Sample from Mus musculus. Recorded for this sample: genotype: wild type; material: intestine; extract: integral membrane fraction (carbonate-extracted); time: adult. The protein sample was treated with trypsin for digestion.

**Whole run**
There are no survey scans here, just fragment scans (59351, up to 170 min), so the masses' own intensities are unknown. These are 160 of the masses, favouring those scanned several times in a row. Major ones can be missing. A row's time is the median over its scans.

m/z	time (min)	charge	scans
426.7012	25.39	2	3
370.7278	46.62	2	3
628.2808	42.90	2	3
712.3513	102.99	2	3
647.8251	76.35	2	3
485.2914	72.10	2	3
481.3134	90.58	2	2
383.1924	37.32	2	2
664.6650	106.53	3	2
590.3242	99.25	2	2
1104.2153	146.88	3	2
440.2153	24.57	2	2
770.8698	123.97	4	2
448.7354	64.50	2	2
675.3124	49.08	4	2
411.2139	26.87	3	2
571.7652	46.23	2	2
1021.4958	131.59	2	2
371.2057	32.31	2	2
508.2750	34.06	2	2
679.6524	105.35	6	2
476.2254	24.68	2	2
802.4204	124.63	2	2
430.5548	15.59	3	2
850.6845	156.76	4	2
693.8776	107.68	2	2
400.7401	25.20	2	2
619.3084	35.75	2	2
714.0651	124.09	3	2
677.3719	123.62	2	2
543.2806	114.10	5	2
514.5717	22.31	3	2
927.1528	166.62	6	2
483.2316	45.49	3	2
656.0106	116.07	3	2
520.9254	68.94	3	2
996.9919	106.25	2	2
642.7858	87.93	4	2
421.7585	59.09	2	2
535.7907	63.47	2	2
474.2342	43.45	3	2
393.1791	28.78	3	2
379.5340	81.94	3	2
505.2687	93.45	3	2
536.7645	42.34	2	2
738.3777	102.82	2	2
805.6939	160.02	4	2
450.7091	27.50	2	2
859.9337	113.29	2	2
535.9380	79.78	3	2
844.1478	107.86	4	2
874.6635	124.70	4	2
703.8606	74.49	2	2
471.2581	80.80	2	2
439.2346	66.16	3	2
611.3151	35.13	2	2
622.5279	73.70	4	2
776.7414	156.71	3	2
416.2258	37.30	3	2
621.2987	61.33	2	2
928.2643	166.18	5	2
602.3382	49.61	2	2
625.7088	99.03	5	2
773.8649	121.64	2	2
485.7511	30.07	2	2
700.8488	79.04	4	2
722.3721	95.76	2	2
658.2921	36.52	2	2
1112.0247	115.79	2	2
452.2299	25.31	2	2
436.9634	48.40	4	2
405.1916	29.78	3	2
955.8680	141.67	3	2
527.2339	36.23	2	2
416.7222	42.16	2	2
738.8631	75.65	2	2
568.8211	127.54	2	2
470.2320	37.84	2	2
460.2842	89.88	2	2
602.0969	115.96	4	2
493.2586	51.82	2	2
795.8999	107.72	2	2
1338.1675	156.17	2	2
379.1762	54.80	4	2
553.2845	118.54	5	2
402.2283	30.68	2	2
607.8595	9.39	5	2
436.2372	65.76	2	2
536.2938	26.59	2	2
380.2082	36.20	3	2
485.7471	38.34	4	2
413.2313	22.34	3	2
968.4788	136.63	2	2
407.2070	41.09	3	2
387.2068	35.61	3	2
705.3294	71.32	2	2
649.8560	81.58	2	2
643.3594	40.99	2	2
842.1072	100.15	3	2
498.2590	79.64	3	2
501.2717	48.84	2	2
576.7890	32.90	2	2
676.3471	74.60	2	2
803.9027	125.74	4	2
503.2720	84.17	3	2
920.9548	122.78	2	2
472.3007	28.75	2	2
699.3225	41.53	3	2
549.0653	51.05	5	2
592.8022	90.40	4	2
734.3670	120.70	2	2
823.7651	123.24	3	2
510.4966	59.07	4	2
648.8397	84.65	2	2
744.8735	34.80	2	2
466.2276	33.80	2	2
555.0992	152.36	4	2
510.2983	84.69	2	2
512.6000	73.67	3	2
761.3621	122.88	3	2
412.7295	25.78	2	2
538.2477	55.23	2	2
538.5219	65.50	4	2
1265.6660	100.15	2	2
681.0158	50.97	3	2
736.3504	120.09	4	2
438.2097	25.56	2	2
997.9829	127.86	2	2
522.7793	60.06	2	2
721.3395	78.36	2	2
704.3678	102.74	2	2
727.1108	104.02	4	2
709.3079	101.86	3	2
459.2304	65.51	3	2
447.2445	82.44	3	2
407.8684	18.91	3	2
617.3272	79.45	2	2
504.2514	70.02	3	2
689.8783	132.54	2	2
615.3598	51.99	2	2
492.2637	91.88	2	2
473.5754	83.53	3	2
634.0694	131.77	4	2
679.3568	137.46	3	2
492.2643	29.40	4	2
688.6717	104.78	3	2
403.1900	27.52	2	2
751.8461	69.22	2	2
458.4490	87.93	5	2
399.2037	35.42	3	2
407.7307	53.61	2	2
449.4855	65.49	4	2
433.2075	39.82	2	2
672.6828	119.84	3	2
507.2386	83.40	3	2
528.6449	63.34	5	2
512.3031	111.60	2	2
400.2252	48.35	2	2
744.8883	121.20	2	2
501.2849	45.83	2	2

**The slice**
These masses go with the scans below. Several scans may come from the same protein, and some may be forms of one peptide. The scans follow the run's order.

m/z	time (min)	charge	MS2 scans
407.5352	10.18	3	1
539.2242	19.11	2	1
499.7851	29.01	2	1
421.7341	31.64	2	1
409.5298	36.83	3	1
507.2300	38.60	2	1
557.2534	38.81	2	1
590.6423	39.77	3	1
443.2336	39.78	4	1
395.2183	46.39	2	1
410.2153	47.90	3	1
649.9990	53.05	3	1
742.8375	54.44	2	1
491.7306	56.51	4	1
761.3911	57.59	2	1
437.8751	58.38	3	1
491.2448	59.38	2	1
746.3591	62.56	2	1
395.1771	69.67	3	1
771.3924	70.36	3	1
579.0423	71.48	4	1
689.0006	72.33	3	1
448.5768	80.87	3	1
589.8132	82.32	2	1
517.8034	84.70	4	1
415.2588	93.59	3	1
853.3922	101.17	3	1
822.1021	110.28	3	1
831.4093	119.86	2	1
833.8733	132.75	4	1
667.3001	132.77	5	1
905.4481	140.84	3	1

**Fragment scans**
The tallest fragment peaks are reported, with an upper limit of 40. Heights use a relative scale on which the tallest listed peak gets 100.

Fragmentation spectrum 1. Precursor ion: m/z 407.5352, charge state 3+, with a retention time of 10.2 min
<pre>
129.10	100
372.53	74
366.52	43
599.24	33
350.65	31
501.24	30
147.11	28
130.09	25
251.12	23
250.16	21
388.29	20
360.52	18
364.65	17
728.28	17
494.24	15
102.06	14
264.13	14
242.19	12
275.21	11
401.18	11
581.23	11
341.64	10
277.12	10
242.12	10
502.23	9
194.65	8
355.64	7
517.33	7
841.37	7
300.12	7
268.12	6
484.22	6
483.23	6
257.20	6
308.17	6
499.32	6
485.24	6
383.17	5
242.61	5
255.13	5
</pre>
Likeliest peptide: no reliable match

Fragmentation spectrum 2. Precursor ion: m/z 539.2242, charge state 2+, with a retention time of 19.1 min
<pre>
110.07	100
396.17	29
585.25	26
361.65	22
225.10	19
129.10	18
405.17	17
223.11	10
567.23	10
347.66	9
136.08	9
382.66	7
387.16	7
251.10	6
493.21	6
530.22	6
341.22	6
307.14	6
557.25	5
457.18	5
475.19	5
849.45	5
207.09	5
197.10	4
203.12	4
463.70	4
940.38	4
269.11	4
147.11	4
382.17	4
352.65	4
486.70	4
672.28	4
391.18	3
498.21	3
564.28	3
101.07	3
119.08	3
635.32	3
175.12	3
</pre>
Likeliest peptide: HSTMQHSYS [firm]
Source protein: Desmoglein-2 (Dsg2, O55111)
Matched peaks: 269.11 is y2, 493.21 is y4, 940.38 is y8, 225.10 is b2, 457.18 is b4, 585.25 is b5, 361.65 is b6++, 405.17 is b7++, 486.70 is b8++, 251.10 is y2-H2O, 475.19 is y4-H2O, 207.09 is b2-H2O, 567.23 is b5-H2O, 352.65 is b6-H2O++, 396.17 is b7-H2O++, 197.10 is a2, 557.25 is a5, 530.22 is p-H2O++, 498.21 is int(TMQH), 101.07 is immonium Q, 110.07 is immonium H, 136.08 is immonium Y

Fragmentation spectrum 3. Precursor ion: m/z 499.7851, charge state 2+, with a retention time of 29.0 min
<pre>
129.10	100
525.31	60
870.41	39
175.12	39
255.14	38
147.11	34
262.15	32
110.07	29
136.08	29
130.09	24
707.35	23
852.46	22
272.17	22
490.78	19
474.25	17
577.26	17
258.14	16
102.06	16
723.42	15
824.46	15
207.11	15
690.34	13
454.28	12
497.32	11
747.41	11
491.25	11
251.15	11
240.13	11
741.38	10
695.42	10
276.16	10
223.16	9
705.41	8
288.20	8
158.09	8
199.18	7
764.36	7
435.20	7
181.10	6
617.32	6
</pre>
Likeliest peptide: RSPLAPTEK [firm]
Source protein: MKIAA0205 protein (Lpgat1, Q6A0A4)
Matched peaks: 147.11 is y1, 276.16 is y2, 474.25 is y4, 454.28 is b4, 525.31 is b5, 723.42 is b7, 852.46 is b8, 129.10 is y1-H2O, 130.09 is y1-NH3, 258.14 is y2-H2O, 824.46 is y8-H2O, 705.41 is b7-H2O, 497.32 is a5, 695.42 is a7, 490.78 is p-H2O++, 102.06 is immonium E

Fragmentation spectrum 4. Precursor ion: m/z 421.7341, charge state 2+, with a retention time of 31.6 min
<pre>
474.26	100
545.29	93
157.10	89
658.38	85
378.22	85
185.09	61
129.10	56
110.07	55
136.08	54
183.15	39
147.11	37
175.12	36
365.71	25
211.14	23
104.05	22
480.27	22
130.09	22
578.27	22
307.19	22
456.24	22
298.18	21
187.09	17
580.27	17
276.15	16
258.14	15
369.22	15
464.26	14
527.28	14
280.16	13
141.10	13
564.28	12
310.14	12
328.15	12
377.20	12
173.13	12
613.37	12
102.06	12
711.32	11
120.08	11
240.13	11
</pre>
Compared with scan 3, the neutral mass is about 156.10 Da lighter. Recurring here: that scan's y1, y2 and y4. Shifted by that mass: scan 3's b4 to 298.18 (b3 here).
Likeliest peptide: SPLAPTEK [firm]
Source protein: MKIAA0205 protein (Lpgat1, Q6A0A4)
Matched peaks: 147.11 is y1, 276.15 is y2, 377.20 is y3, 474.26 is y4, 545.29 is y5, 658.38 is y6, 378.22 is y7++, 185.09 is b2, 298.18 is b3, 129.10 is y1-H2O, 130.09 is y1-NH3, 258.14 is y2-H2O, 456.24 is y4-H2O, 527.28 is y5-H2O, 280.16 is b3-H2O, 157.10 is a2, 183.15 is int(PL-CO), 211.14 is int(PL), 310.14 is int(PTE-H2O), 328.15 is int(PTE), 102.06 is immonium E

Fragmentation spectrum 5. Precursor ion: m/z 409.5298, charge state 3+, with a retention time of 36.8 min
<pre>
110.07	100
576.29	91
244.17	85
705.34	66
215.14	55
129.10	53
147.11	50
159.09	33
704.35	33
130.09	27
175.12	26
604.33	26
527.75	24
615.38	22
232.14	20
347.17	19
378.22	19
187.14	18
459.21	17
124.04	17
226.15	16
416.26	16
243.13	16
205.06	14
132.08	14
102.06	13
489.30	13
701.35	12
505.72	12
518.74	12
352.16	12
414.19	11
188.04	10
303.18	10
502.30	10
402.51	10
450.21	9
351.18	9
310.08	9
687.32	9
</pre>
Likeliest peptide: GQHELSEVDGR [good]
Source protein: Desmoglein-2 (Dsg2, O55111)
Matched peaks: 175.12 is y1, 232.14 is y2, 347.17 is y3, 102.06 is immonium E, 110.07 is immonium H

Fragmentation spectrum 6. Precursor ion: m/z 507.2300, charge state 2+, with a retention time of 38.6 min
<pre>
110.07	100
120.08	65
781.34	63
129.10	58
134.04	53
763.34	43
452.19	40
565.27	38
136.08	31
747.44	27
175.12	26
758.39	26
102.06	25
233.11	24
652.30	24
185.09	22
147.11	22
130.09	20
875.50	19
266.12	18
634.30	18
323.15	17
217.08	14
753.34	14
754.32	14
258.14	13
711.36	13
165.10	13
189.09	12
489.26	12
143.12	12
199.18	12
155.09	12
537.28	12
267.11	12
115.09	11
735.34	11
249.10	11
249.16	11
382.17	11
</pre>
Likeliest peptide: GQHELSEVD [firm]
Source protein: Desmoglein-2 (Dsg2, O55111)
Matched peaks: 134.04 is y1, 233.11 is y2, 323.15 is b3, 452.19 is b4, 565.27 is b5, 652.30 is b6, 781.34 is b7, 634.30 is b6-H2O, 763.34 is b7-H2O, 382.17 is b7-H2O++, 189.09 is int(SE-CO), 217.08 is int(SE), 249.10 is int(HE-H2O), 266.12 is int(QH), 267.11 is int(HE), 102.06 is immonium E, 110.07 is immonium H

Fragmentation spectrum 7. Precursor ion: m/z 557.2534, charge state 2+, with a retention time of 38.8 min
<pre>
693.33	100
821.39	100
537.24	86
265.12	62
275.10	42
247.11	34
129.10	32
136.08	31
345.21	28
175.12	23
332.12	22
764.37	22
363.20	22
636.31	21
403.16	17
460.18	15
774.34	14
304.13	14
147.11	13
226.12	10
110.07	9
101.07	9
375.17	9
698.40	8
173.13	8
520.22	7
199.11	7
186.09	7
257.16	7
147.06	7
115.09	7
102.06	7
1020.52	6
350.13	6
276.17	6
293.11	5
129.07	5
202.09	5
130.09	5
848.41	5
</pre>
Likeliest peptide: EYGAGVC[Propionamide]STR [good]
Source protein: Serine palmitoyltransferase 2 (Sptlc2, P97363)
Matched peaks: 175.12 is y1, 276.17 is y2, 363.20 is y3, 537.24 is y4, 636.31 is y5, 693.33 is y6, 764.37 is y7, 821.39 is y8, 293.11 is b2, 350.13 is b3, 520.22 is y4-NH3, 275.10 is b2-H2O, 332.12 is b3-H2O, 403.16 is b4-H2O, 460.18 is b5-H2O, 102.06 is a1, 265.12 is a2, 101.07 is int(GA-CO), 129.07 is int(GA), 186.09 is int(GAG), 136.08 is immonium Y

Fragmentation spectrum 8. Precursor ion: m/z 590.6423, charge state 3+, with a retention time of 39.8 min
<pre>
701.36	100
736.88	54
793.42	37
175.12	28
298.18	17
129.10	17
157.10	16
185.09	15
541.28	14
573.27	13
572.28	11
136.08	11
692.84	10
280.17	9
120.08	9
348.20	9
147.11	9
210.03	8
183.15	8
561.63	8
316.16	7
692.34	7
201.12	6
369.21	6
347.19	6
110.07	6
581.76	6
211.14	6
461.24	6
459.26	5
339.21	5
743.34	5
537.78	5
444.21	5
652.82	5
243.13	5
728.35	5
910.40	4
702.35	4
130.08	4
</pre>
Likeliest peptide: SPLAPTEKDRTDANVR [good]
Source protein: MKIAA0205 protein (Lpgat1, Q6A0A4)
Matched peaks: 175.12 is y1, 652.82 is y11++, 701.36 is y12++, 736.88 is y13++, 793.42 is y14++, 561.63 is y15+++, 185.09 is b2, 298.18 is b3, 369.21 is b4, 692.84 is y12-NH3++, 280.17 is b3-H2O, 461.24 is b9-H2O++, 157.10 is a2, 183.15 is int(PL-CO), 211.14 is int(PL)

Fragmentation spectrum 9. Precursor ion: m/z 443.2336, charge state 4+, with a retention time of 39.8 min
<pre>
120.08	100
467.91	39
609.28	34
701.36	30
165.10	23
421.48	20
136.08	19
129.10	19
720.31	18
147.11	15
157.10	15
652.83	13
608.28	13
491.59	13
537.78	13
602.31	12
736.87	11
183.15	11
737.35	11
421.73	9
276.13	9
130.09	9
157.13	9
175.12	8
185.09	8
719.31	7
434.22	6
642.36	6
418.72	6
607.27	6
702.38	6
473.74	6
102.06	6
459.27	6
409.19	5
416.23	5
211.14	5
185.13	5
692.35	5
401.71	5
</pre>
Same neutral mass as scan 8, at another charge and at about the same time. Recurring here: scan 8's b2, y1, y11++, y12++ and y13++.
Likeliest peptide: SPLAPTEKDRTDANVR [firm]
Source protein: MKIAA0205 protein (Lpgat1, Q6A0A4)
Matched peaks: 175.12 is y1, 459.27 is y4, 416.23 is y7++, 473.74 is y8++, 537.78 is y9++, 602.31 is y10++, 652.83 is y11++, 701.36 is y12++, 467.91 is y12+++, 736.87 is y13++, 491.59 is y13+++, 421.48 is y15++++, 185.09 is b2, 692.35 is y12-H2O++, 157.10 is a2, 102.06 is immonium E, 421.73 is y15++++ M+1

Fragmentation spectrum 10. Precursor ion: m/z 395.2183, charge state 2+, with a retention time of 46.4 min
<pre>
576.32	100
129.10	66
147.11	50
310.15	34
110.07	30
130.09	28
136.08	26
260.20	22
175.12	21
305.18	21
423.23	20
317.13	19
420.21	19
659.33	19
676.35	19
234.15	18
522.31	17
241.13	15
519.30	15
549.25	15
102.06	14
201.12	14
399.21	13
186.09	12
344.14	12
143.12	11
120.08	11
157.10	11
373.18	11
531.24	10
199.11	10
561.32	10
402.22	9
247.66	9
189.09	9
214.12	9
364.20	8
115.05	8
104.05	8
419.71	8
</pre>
Likeliest peptide: GGVGGAMLK [firm]
Source protein: Desmoglein-2 (Dsg2, O55111)
Matched peaks: 147.11 is y1, 260.20 is y2, 519.30 is y5, 576.32 is y6, 115.05 is b2, 214.12 is b3, 129.10 is y1-H2O, 130.09 is y1-NH3, 310.15 is b5-H2O, 186.09 is int(GGA), 317.13 is int(GGAM), 104.05 is immonium M

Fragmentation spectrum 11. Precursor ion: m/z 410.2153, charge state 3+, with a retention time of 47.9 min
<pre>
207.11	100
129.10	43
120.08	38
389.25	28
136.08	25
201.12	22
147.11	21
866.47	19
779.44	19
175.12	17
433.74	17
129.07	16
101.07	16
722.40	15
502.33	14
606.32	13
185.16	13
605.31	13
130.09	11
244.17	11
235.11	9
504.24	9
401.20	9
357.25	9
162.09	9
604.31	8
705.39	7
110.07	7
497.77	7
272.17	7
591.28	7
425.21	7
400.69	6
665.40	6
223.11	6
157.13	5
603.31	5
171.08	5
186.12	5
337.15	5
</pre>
Likeliest peptide: SFGASGGYIGGKK [firm]
Source protein: Serine palmitoyltransferase 2 (Sptlc2, P97363)
Matched peaks: 147.11 is y1, 389.25 is y4, 502.33 is y5, 665.40 is y6, 779.44 is y8, 866.47 is y9, 433.74 is y9++, 497.77 is y11++, 235.11 is b2, 129.10 is y1-H2O, 130.09 is y1-NH3, 705.39 is y7-NH3, 207.11 is a2, 101.07 is int(GA-CO), 129.07 is int(GA), 186.12 is int(GK), 120.08 is immonium F, 136.08 is immonium Y

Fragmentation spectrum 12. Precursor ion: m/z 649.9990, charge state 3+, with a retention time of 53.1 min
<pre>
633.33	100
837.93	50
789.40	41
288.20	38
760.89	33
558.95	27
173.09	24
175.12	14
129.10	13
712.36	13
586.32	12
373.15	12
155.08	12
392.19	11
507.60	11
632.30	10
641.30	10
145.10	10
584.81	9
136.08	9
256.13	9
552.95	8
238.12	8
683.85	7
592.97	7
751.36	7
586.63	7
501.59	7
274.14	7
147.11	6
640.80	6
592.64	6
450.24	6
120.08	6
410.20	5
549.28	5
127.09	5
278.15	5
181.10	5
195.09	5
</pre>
Likeliest peptide: TATPGPGTPAAAAAAGPRPC[Carbamidomethyl]R [firm]
Source protein: MKIAA0205 protein (Lpgat1, Q6A0A4)
Matched peaks: 175.12 is y1, 549.28 is y11++, 584.81 is y12++, 633.33 is y13++, 683.85 is y14++, 712.36 is y15++, 760.89 is y16++, 789.40 is y17++, 837.93 is y18++, 558.95 is y18+++, 592.64 is y19+++, 173.09 is b2, 274.14 is b3, 155.08 is b2-H2O, 256.13 is b3-H2O, 410.20 is b5-H2O, 145.10 is a2, 592.97 is y19+++ M+1

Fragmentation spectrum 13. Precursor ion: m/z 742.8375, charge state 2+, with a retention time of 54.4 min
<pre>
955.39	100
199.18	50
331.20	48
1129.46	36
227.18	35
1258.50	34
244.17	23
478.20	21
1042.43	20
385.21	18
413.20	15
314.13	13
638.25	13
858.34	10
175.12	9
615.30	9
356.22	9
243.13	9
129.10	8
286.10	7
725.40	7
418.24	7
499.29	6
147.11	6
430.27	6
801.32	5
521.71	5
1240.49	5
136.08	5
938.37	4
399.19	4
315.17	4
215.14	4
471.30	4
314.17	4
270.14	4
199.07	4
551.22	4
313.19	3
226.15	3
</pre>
Likeliest peptide: LLESSPGYSC[Carbamidomethyl]SER [firm]
Source protein: Integral membrane protein GPR180 (Gpr180, Q8BPS4)
Matched peaks: 175.12 is y1, 551.22 is y4, 638.25 is y5, 801.32 is y6, 858.34 is y7, 955.39 is y8, 478.20 is y8++, 1042.43 is y9, 521.71 is y9++, 1129.46 is y10, 1258.50 is y11, 227.18 is b2, 356.22 is b3, 938.37 is y8-NH3, 1240.49 is y11-H2O, 199.18 is a2, 215.14 is int(LE-CO), 243.13 is int(LE), 136.08 is immonium Y

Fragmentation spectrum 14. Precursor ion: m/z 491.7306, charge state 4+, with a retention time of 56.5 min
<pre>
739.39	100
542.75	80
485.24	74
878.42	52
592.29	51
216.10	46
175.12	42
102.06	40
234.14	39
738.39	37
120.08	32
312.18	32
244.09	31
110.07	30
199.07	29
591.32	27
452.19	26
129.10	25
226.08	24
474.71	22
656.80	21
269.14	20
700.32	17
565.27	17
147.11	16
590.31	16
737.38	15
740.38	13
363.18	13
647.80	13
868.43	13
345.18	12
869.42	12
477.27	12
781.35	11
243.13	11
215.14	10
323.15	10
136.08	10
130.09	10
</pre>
Compared with scan 6, this peptide measures about 950.45 Da heavier. The peaks in common include that scan's b3, b4, b5 and b7.
Likeliest peptide: GQHELSEVDGRWEEHR [firm]
Source protein: Desmoglein-2 (Dsg2, O55111)
Matched peaks: 175.12 is y1, 312.18 is y2, 485.24 is y7++, 542.75 is y8++, 592.29 is y9++, 656.80 is y10++, 700.32 is y11++, 323.15 is b3, 452.19 is b4, 565.27 is b5, 781.35 is b7, 647.80 is y10-H2O++, 102.06 is immonium E, 110.07 is immonium H

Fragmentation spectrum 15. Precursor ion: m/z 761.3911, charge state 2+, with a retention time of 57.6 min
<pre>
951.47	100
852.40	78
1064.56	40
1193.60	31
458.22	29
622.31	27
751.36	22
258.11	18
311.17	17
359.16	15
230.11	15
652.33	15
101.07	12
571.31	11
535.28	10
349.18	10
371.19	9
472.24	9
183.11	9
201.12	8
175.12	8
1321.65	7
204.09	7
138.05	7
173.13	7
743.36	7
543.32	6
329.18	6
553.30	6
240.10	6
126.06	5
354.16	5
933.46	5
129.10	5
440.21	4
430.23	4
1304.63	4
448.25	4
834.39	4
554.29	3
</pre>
Likeliest peptide: VTQEIVTESSVSSR [firm]
Source protein: Desmoglein-2 (Dsg2, O55111)
Matched peaks: 175.12 is y1, 349.18 is y3, 448.25 is y4, 535.28 is y5, 622.31 is y6, 751.36 is y7, 852.40 is y8, 951.47 is y9, 1064.56 is y10, 1193.60 is y11, 1321.65 is y12, 201.12 is b2, 329.18 is b3, 458.22 is b4, 571.31 is b5, 834.39 is y8-H2O, 933.46 is y9-H2O, 1304.63 is y12-NH3, 652.33 is y12-H2O++, 183.11 is b2-H2O, 311.17 is b3-H2O, 440.21 is b4-H2O, 553.30 is b5-H2O, 554.29 is b5-NH3, 173.13 is a2, 430.23 is a4, 543.32 is a5, 230.11 is int(TQ), 240.10 is int(QE-H2O), 258.11 is int(QE), 359.16 is int(TQE), 371.19 is int(QEI), 472.24 is int(TQEI), 101.07 is immonium Q

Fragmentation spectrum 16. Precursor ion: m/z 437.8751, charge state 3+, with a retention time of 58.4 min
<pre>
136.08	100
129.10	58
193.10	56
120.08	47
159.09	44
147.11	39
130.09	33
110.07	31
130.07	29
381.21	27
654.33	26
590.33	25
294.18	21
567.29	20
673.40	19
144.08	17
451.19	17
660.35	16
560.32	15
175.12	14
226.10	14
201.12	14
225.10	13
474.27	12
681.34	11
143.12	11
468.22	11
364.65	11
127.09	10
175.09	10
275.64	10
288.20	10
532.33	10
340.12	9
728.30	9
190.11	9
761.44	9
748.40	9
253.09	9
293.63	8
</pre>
Likeliest peptide: KSHDYNWSFK [firm]
Source protein: Serine palmitoyltransferase 2 (Sptlc2, P97363)
Matched peaks: 147.11 is y1, 294.18 is y2, 381.21 is y3, 567.29 is y4, 681.34 is y5, 468.22 is b4, 129.10 is y1-H2O, 130.09 is y1-NH3, 275.64 is y4-NH3++, 451.19 is b4-NH3, 226.10 is b4-NH3++, 728.30 is b6-NH3, 364.65 is b6-NH3++, 225.10 is int(SH), 253.09 is int(HD), 340.12 is int(SHD), 110.07 is immonium H, 120.08 is immonium F, 136.08 is immonium Y, 159.09 is immonium W

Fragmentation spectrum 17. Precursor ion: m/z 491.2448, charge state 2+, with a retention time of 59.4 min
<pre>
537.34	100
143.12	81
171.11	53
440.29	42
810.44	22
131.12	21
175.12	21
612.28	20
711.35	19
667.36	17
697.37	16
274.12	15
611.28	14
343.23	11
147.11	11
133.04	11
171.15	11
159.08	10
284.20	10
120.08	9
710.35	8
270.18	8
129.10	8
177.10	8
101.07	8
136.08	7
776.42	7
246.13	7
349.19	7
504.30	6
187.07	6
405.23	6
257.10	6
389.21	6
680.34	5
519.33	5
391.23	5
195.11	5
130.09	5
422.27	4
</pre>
Likeliest peptide: DAQYVMVR [good]
Source protein: Desmoglein-2 (Dsg2, O55111)
Matched peaks: 175.12 is y1, 405.23 is y3, 504.30 is y4, 667.36 is y5, 187.07 is b2, 159.08 is a2, 101.07 is immonium Q, 136.08 is immonium Y
Looks chimeric with: AVLC[Carbamidomethyl]PPPVK (2+, m/z 490.78): 147.11 is y1, 171.11 is b2, 284.20 is b3, 343.23 is y3, 440.29 is y4, 537.34 is y5, 697.37 is y6

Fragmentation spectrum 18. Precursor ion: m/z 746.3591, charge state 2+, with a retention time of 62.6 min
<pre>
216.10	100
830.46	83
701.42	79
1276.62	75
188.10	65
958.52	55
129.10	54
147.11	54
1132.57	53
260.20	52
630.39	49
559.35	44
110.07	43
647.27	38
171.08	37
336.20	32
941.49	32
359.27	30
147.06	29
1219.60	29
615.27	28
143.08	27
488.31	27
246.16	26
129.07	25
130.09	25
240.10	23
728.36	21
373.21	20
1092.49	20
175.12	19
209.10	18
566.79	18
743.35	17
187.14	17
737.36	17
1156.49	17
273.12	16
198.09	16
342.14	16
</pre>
Likeliest peptide: NTGSC[Propionamide]QEAAAEVLK [good]
Source protein: Serine palmitoyltransferase 2 (Sptlc2, P97363)
Matched peaks: 147.11 is y1, 260.20 is y2, 359.27 is y3, 488.31 is y4, 559.35 is y5, 630.39 is y6, 701.42 is y7, 830.46 is y8, 958.52 is y9, 1132.57 is y10, 566.79 is y10++, 1219.60 is y11, 1276.62 is y12, 216.10 is b2, 273.12 is b3, 129.10 is y1-H2O, 130.09 is y1-NH3, 941.49 is y9-NH3, 198.09 is b2-H2O, 342.14 is b4-H2O, 188.10 is a2, 737.36 is p-H2O++, 143.08 is int(AA)

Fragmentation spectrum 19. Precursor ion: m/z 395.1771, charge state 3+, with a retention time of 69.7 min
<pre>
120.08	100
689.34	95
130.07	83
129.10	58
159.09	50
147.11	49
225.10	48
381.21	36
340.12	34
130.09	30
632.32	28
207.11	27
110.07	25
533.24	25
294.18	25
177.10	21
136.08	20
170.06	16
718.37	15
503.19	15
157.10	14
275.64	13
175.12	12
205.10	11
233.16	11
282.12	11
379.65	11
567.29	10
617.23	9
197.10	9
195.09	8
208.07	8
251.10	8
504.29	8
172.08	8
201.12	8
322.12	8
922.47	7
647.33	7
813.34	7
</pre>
Compared with scan 16, this peptide measures about 128.09 Da lighter. Recurring here: scan 16's y1, y2, y3 and y4. Moved by the same mass: that scan's b4 to 340.12 (b3 here).
Likeliest peptide: SHDYNWSFK [firm]
Source protein: Serine palmitoyltransferase 2 (Sptlc2, P97363)
Matched peaks: 147.11 is y1, 294.18 is y2, 381.21 is y3, 567.29 is y4, 225.10 is b2, 340.12 is b3, 503.19 is b4, 617.23 is b5, 129.10 is y1-H2O, 130.09 is y1-NH3, 275.64 is y4-NH3++, 322.12 is b3-H2O, 197.10 is a2, 110.07 is immonium H, 120.08 is immonium F, 136.08 is immonium Y, 159.09 is immonium W

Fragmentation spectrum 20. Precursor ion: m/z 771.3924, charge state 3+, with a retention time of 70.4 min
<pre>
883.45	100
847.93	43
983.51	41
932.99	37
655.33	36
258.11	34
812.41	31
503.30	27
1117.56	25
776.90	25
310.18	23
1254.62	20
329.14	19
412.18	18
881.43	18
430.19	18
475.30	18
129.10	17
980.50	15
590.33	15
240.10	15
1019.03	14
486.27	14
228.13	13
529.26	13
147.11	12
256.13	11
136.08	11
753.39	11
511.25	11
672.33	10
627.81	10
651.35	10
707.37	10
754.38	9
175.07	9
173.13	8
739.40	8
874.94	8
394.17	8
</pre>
Likeliest peptide: SSTATVAAAGQIHHVTENGGLYK [firm]
Source protein: Serine palmitoyltransferase 2 (Sptlc2, P97363)
Matched peaks: 147.11 is y1, 310.18 is y2, 651.35 is y6, 881.43 is y8, 980.50 is y9, 1117.56 is y10, 1254.62 is y11, 627.81 is y11++, 776.90 is y14++, 812.41 is y15++, 847.93 is y16++, 883.45 is y17++, 932.99 is y18++, 983.51 is y19++, 1019.03 is y20++, 175.07 is b2, 129.10 is y1-H2O, 874.94 is y17-NH3++, 258.11 is b3-H2O, 329.14 is b4-H2O, 430.19 is b5-H2O, 529.26 is b6-H2O, 707.37 is b15-H2O++, 228.13 is int(GGL), 136.08 is immonium Y

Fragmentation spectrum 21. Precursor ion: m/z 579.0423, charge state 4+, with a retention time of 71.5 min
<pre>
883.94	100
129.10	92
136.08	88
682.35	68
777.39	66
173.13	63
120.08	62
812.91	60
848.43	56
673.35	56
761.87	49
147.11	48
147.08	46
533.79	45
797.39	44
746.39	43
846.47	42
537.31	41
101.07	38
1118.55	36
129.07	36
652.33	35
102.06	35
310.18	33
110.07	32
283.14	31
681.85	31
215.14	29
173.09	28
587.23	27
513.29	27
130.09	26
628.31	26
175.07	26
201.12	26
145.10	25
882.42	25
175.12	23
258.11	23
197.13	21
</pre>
Relative to scan 20, this peptide measures about 0.98 Da heavier. The peaks in common include scan 20's b2, y1 and y2. Shifted by that mass, divided by the ion's charge: that scan's y6 to 652.33, y8 to 882.42, y10 to 1118.55, y11++ to 628.31, y14++ to 777.39.
Likeliest peptide: SSTATVAAAGQIHHVTEN[Deamidated]GGLYK [firm]
Source protein: Serine palmitoyltransferase 2 (Sptlc2, P97363)
Matched peaks: 147.11 is y1, 310.18 is y2, 537.31 is y5, 652.33 is y6, 882.42 is y8, 1118.55 is y10, 628.31 is y11++, 777.39 is y14++, 812.91 is y15++, 848.43 is y16++, 883.94 is y17++, 175.07 is b2, 129.10 is y1-H2O, 130.09 is y1-NH3, 258.11 is b3-H2O, 147.08 is a2, 129.07 is int(AG), 145.10 is int(TA-CO), 173.09 is int(TA), 173.13 is int(TV-CO), 201.12 is int(TV), 101.07 is immonium Q, 102.06 is immonium E, 110.07 is immonium H, 136.08 is immonium Y

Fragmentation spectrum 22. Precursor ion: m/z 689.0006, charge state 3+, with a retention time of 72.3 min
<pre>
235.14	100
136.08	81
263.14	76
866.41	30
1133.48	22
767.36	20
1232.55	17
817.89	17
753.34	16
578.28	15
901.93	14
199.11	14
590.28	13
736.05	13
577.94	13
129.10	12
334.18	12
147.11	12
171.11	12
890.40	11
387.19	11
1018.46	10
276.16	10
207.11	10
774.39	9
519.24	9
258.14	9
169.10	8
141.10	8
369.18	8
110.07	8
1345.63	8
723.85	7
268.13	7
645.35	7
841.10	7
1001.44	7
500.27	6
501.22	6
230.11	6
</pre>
Likeliest peptide: VYAPTSTLVDQHYANEEK [firm]
Source protein: Desmoglein-2 (Dsg2, O55111)
Matched peaks: 147.11 is y1, 276.16 is y2, 519.24 is y4, 590.28 is y5, 753.34 is y6, 890.40 is y7, 1018.46 is y8, 1133.48 is y9, 1232.55 is y10, 1345.63 is y11, 723.85 is y12++, 767.36 is y13++, 817.89 is y14++, 866.41 is y15++, 577.94 is y15+++, 901.93 is y16++, 263.14 is b2, 334.18 is b3, 129.10 is y1-H2O, 258.14 is y2-H2O, 387.19 is y3-H2O, 1001.44 is y8-NH3, 501.22 is y8-NH3++, 235.14 is a2, 141.10 is int(AP-CO), 169.10 is int(AP), 171.11 is int(PT-CO), 199.11 is int(PT), 500.27 is int(PTSTL), 110.07 is immonium H, 136.08 is immonium Y, 578.28 is y15+++ M+1

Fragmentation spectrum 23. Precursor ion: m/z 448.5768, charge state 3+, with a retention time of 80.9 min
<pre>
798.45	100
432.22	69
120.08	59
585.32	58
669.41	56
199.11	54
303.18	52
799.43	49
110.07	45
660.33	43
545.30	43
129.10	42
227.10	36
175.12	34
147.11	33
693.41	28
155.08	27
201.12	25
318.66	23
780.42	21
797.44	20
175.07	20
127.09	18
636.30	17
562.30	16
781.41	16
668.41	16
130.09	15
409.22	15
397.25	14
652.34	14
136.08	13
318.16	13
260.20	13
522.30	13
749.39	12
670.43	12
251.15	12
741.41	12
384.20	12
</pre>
Likeliest peptide: KIDLDVDIEQR [firm]
Source protein: Desmoglein-2 (Dsg2, O55111)
Matched peaks: 175.12 is y1, 303.18 is y2, 432.22 is y3, 545.30 is y4, 660.33 is y5, 585.32 is b5, 781.41 is b7-H2O

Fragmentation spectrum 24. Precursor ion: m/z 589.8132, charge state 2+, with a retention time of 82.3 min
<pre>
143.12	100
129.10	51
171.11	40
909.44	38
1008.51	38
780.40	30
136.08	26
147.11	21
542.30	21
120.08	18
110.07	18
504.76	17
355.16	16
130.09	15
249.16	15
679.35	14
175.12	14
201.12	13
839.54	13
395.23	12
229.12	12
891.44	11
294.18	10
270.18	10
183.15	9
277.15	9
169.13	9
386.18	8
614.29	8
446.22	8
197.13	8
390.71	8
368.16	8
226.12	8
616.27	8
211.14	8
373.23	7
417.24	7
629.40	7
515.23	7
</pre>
Likeliest peptide: unknown

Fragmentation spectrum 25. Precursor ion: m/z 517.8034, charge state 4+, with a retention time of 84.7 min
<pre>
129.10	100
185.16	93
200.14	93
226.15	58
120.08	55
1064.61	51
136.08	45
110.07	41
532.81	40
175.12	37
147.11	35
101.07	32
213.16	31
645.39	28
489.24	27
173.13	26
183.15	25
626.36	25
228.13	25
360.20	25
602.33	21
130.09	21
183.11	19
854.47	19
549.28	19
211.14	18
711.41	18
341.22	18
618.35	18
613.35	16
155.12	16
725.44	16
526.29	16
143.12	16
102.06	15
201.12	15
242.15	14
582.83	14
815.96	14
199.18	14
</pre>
Likeliest peptide: VIQPNGGIPKPLEVTQHLK [firm]
Source protein: Desmoglein-2 (Dsg2, O55111)
Matched peaks: 147.11 is y1, 626.36 is y5, 725.44 is y6, 854.47 is y7, 1064.61 is y9, 532.81 is y9++, 645.39 is y11++, 815.96 is y15++, 213.16 is b2, 341.22 is b3, 129.10 is y1-H2O, 130.09 is y1-NH3, 185.16 is a2, 228.13 is int(GGI), 101.07 is immonium Q, 102.06 is immonium E, 110.07 is immonium H

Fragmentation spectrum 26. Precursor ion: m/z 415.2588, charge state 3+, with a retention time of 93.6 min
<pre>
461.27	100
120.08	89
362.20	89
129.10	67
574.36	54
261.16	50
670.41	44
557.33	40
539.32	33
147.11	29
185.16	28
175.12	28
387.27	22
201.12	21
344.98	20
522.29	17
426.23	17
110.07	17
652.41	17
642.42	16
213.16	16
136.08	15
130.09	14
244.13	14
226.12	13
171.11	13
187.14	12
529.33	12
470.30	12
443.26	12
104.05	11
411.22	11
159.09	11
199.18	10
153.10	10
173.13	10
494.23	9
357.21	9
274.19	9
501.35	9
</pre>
Likeliest peptide: KLDLSIIVTNK [firm]
Source protein: Desmoglein-2 (Dsg2, O55111)
Matched peaks: 147.11 is y1, 261.16 is y2, 362.20 is y3, 461.27 is y4, 574.36 is y5, 357.21 is b3, 470.30 is b4, 557.33 is b5, 670.41 is b6, 129.10 is y1-H2O, 130.09 is y1-NH3, 244.13 is y2-NH3, 443.26 is y4-H2O, 539.32 is b5-H2O, 652.41 is b6-H2O, 529.33 is a5, 642.42 is a6, 173.13 is int(LS-CO), 185.16 is int(IV-CO), 201.12 is int(LS), 213.16 is int(IV)

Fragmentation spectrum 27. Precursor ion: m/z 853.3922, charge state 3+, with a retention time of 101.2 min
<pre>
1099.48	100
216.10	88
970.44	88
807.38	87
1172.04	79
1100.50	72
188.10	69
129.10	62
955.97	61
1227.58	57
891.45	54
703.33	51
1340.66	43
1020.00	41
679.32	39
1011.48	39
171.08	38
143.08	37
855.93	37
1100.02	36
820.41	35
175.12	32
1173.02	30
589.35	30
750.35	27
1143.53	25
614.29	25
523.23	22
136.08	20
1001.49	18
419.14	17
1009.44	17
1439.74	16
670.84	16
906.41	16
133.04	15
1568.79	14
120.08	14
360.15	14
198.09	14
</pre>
Likeliest peptide: NTGSC[Carbamidomethyl]QEAAAEVLKEYGAGVC[Carbamidomethyl]STR [firm]
Source protein: Serine palmitoyltransferase 2 (Sptlc2, P97363)
Matched peaks: 175.12 is y1, 523.23 is y4, 679.32 is y6, 750.35 is y7, 807.38 is y8, 970.44 is y9, 1099.48 is y10, 1227.58 is y11, 614.29 is y11++, 1340.66 is y12, 670.84 is y12++, 1439.74 is y13, 1568.79 is y14, 820.41 is y15++, 855.93 is y16++, 891.45 is y17++, 955.97 is y18++, 1020.00 is y19++, 1100.02 is y20++, 1143.53 is y21++, 1172.04 is y22++, 216.10 is b2, 360.15 is b4, 1011.48 is y19-NH3++, 198.09 is b2-H2O, 188.10 is a2, 143.08 is int(AA), 133.04 is immonium C(cam), 136.08 is immonium Y

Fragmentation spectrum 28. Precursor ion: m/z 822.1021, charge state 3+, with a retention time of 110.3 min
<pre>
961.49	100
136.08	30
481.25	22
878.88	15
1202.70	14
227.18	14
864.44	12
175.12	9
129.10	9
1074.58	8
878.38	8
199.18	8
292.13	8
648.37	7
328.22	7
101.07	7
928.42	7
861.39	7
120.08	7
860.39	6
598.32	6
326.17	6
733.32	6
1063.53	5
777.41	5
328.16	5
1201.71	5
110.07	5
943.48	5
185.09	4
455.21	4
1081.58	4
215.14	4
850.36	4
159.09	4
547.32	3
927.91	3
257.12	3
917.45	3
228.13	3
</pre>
Likeliest peptide: ILTPASTLQSSYQIPSETSITAR [good]
Source protein: Desmoglein-2 (Dsg2, O55111)
Matched peaks: 175.12 is y1, 547.32 is y5, 648.37 is y6, 777.41 is y7, 864.44 is y8, 961.49 is y9, 481.25 is y9++, 1074.58 is y10, 227.18 is b2, 328.22 is b3, 943.48 is y9-H2O, 1081.58 is b11-H2O, 199.18 is a2, 185.09 is int(PS), 215.14 is int(LT), 292.13 is int(YQ), 598.32 is int(PASTLQ), 101.07 is immonium Q, 136.08 is immonium Y

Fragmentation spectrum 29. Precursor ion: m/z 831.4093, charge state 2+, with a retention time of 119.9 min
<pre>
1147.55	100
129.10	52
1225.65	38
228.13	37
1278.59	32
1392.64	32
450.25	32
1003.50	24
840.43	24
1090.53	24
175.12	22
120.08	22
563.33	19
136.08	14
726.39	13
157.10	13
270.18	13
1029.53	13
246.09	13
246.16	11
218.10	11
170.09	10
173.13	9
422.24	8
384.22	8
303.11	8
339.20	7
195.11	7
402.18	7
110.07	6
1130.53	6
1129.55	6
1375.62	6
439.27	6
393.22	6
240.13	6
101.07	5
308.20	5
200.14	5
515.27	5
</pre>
Likeliest peptide: GVINMGSYNYLGFAR [firm]
Source protein: Serine palmitoyltransferase 2 (Sptlc2, P97363)
Matched peaks: 175.12 is y1, 246.16 is y2, 393.22 is y3, 450.25 is y4, 563.33 is y5, 726.39 is y6, 840.43 is y7, 1003.50 is y8, 1090.53 is y9, 1147.55 is y10, 1278.59 is y11, 1392.64 is y12, 157.10 is b2, 270.18 is b3, 384.22 is b4, 515.27 is b5, 1129.55 is y10-H2O, 1130.53 is y10-NH3, 1375.62 is y12-NH3, 129.10 is a2, 200.14 is int(IN-CO), 218.10 is int(NM-CO), 228.13 is int(IN), 246.09 is int(NM), 303.11 is int(NMG), 120.08 is immonium F, 136.08 is immonium Y

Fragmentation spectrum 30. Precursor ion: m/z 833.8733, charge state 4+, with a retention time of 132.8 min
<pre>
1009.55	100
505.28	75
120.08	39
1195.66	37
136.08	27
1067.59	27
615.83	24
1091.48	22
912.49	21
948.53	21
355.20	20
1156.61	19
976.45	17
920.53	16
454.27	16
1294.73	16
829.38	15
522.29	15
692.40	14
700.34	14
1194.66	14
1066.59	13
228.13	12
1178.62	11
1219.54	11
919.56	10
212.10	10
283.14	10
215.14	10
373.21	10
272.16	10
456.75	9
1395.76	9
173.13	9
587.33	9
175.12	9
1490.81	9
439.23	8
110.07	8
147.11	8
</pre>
Likeliest peptide: C[Pyro-carbamidomethyl]HHATEREEQKDFVSLYQDFENFYTR [speculative]
Source protein: Serine palmitoyltransferase 2 (Sptlc2, P97363), if the peptide is right
Matched peaks: 175.12 is y1, 439.23 is y3, 700.34 is y5, 829.38 is y6, 976.45 is y7, 1091.48 is y8, 1219.54 is y9, 110.07 is immonium H, 120.08 is immonium F, 136.08 is immonium Y

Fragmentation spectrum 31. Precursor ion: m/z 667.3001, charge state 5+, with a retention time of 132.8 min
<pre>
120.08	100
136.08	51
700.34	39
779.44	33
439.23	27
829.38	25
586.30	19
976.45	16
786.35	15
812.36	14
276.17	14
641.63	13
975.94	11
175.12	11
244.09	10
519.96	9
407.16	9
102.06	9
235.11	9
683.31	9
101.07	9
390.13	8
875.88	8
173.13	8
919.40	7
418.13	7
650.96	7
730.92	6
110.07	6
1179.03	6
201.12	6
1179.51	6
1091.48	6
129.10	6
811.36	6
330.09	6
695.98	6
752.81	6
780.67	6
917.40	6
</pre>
Likeliest peptide: C[Pyro-carbamidomethyl]HHATEREEQKDFVSLYQDFENFYTR [fair]
Source protein: Serine palmitoyltransferase 2 (Sptlc2, P97363), if the peptide is right
Matched peaks: 175.12 is y1, 276.17 is y2, 439.23 is y3, 586.30 is y4, 700.34 is y5, 829.38 is y6, 976.45 is y7, 1091.48 is y8, 418.13 is b3, 752.81 is b12++, 875.88 is b14++, 919.40 is b15++, 975.94 is b16++, 650.96 is b16+++, 786.35 is b19+++, 683.31 is y5-NH3, 811.36 is y6-H2O, 812.36 is y6-NH3, 390.13 is a3, 173.13 is int(SL-CO), 201.12 is int(SL), 244.09 is int(QD), 407.16 is int(YQD), 101.07 is immonium Q, 102.06 is immonium E, 110.07 is immonium H, 120.08 is immonium F, 136.08 is immonium Y

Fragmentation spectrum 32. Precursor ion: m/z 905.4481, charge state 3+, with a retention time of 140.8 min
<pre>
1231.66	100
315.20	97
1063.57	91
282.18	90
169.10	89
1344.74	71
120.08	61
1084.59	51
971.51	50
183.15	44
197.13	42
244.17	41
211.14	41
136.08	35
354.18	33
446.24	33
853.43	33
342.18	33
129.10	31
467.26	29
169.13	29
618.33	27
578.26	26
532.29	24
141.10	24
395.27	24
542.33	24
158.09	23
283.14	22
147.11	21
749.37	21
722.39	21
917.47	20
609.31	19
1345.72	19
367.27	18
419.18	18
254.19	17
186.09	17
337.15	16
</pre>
Likeliest peptide: EMGFIIYGNEDSPVVPLMLYMPAK [good]
Source protein: Serine palmitoyltransferase 2 (Sptlc2, P97363)
Matched peaks: 147.11 is y1, 315.20 is y3, 446.24 is y4, 609.31 is y5, 722.39 is y6, 853.43 is y7, 1063.57 is y9, 532.29 is y9++, 578.26 is b5, 129.10 is y1-H2O, 342.18 is int(PLM), 618.33 is int(PLMLY), 749.37 is int(PLMLYM), 120.08 is immonium F, 136.08 is immonium Y
Looks chimeric with: NAPAIIFIDELDAIAPK (2+, m/z 906.00): 186.09 is b2, 244.17 is y2, 283.14 is b3, 354.18 is b4, 467.26 is b5, 971.51 is y9, 1084.59 is y10, 1231.66 is y11, 1344.74 is y12

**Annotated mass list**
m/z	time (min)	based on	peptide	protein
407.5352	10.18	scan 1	not assigned	-
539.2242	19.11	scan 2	HSTMQHSYS	Dsg2
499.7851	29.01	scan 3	RSPLAPTEK	Lpgat1
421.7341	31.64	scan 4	SPLAPTEK	Lpgat1
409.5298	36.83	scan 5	GQHELSEVDGR	Dsg2
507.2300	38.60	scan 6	GQHELSEVD	Dsg2
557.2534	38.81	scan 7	EYGAGVC[Propionamide]STR	Sptlc2
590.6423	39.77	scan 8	SPLAPTEKDRTDANVR	Lpgat1
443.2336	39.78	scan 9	SPLAPTEKDRTDANVR	Lpgat1
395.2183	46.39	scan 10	GGVGGAMLK	Dsg2
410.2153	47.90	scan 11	SFGASGGYIGGKK	Sptlc2
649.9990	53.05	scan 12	TATPGPGTPAAAAAAGPRPC[Carbamidomethyl]R	Lpgat1
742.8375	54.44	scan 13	LLESSPGYSC[Carbamidomethyl]SER	Gpr180
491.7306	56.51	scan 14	GQHELSEVDGRWEEHR	Dsg2
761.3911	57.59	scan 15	VTQEIVTESSVSSR	Dsg2
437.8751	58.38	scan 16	KSHDYNWSFK	Sptlc2
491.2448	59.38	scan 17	DAQYVMVR	Dsg2
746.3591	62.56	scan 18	NTGSC[Propionamide]QEAAAEVLK	Sptlc2
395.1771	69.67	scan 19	SHDYNWSFK	Sptlc2
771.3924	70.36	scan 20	SSTATVAAAGQIHHVTENGGLYK	Sptlc2
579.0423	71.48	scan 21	SSTATVAAAGQIHHVTEN[Deamidated]GGLYK	Sptlc2
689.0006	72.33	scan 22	VYAPTSTLVDQHYANEEK	Dsg2
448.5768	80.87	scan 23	KIDLDVDIEQR	Dsg2
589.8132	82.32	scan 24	not assigned	-
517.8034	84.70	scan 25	VIQPNGGIPKPLEVTQHLK	Dsg2
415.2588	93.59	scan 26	KLDLSIIVTNK	Dsg2
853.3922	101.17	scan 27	NTGSC[Carbamidomethyl]QEAAAEVLKEYGAGVC[Carbamidomethyl]STR	Sptlc2
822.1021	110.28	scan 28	ILTPASTLQSSYQIPSETSITAR	Dsg2
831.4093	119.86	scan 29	GVINMGSYNYLGFAR	Sptlc2
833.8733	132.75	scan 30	C[Pyro-carbamidomethyl]HHATEREEQKDFVSLYQDFENFYTR (only a guess)	Sptlc2, if the peptide is right
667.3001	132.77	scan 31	C[Pyro-carbamidomethyl]HHATEREEQKDFVSLYQDFENFYTR (uncertain)	Sptlc2, if the peptide is right
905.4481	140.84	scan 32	EMGFIIYGNEDSPVVPLMLYMPAK	Sptlc2

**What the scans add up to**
- Scans 2, 5, 6, 10, 14, 15, 17, 22, 23, 25, 26 and 28: 12 peptides of Desmoglein-2 (Dsg2, O55111). These scans cover residues 352-362, 690-698, 713-728, 848-858, 906-919, 970-987, 994-1020, 1054-1076 and 1114-1122 of its 1122 residues.
- Scans 3, 4, 8, 9 and 12: 4 peptides of MKIAA0205 protein (Lpgat1, Q6A0A4). These scans cover residues 22-59 of its 429 residues.
- Scans 7, 11, 16, 18, 19, 20, 21, 27, 29 and 32: 9 peptides of Serine palmitoyltransferase 2 (Sptlc2, P97363). These scans cover residues 32-54, 150-159, 167-205, 378-390 and 453-476 of its 560 residues. Scans 30 and 31 may belong here too.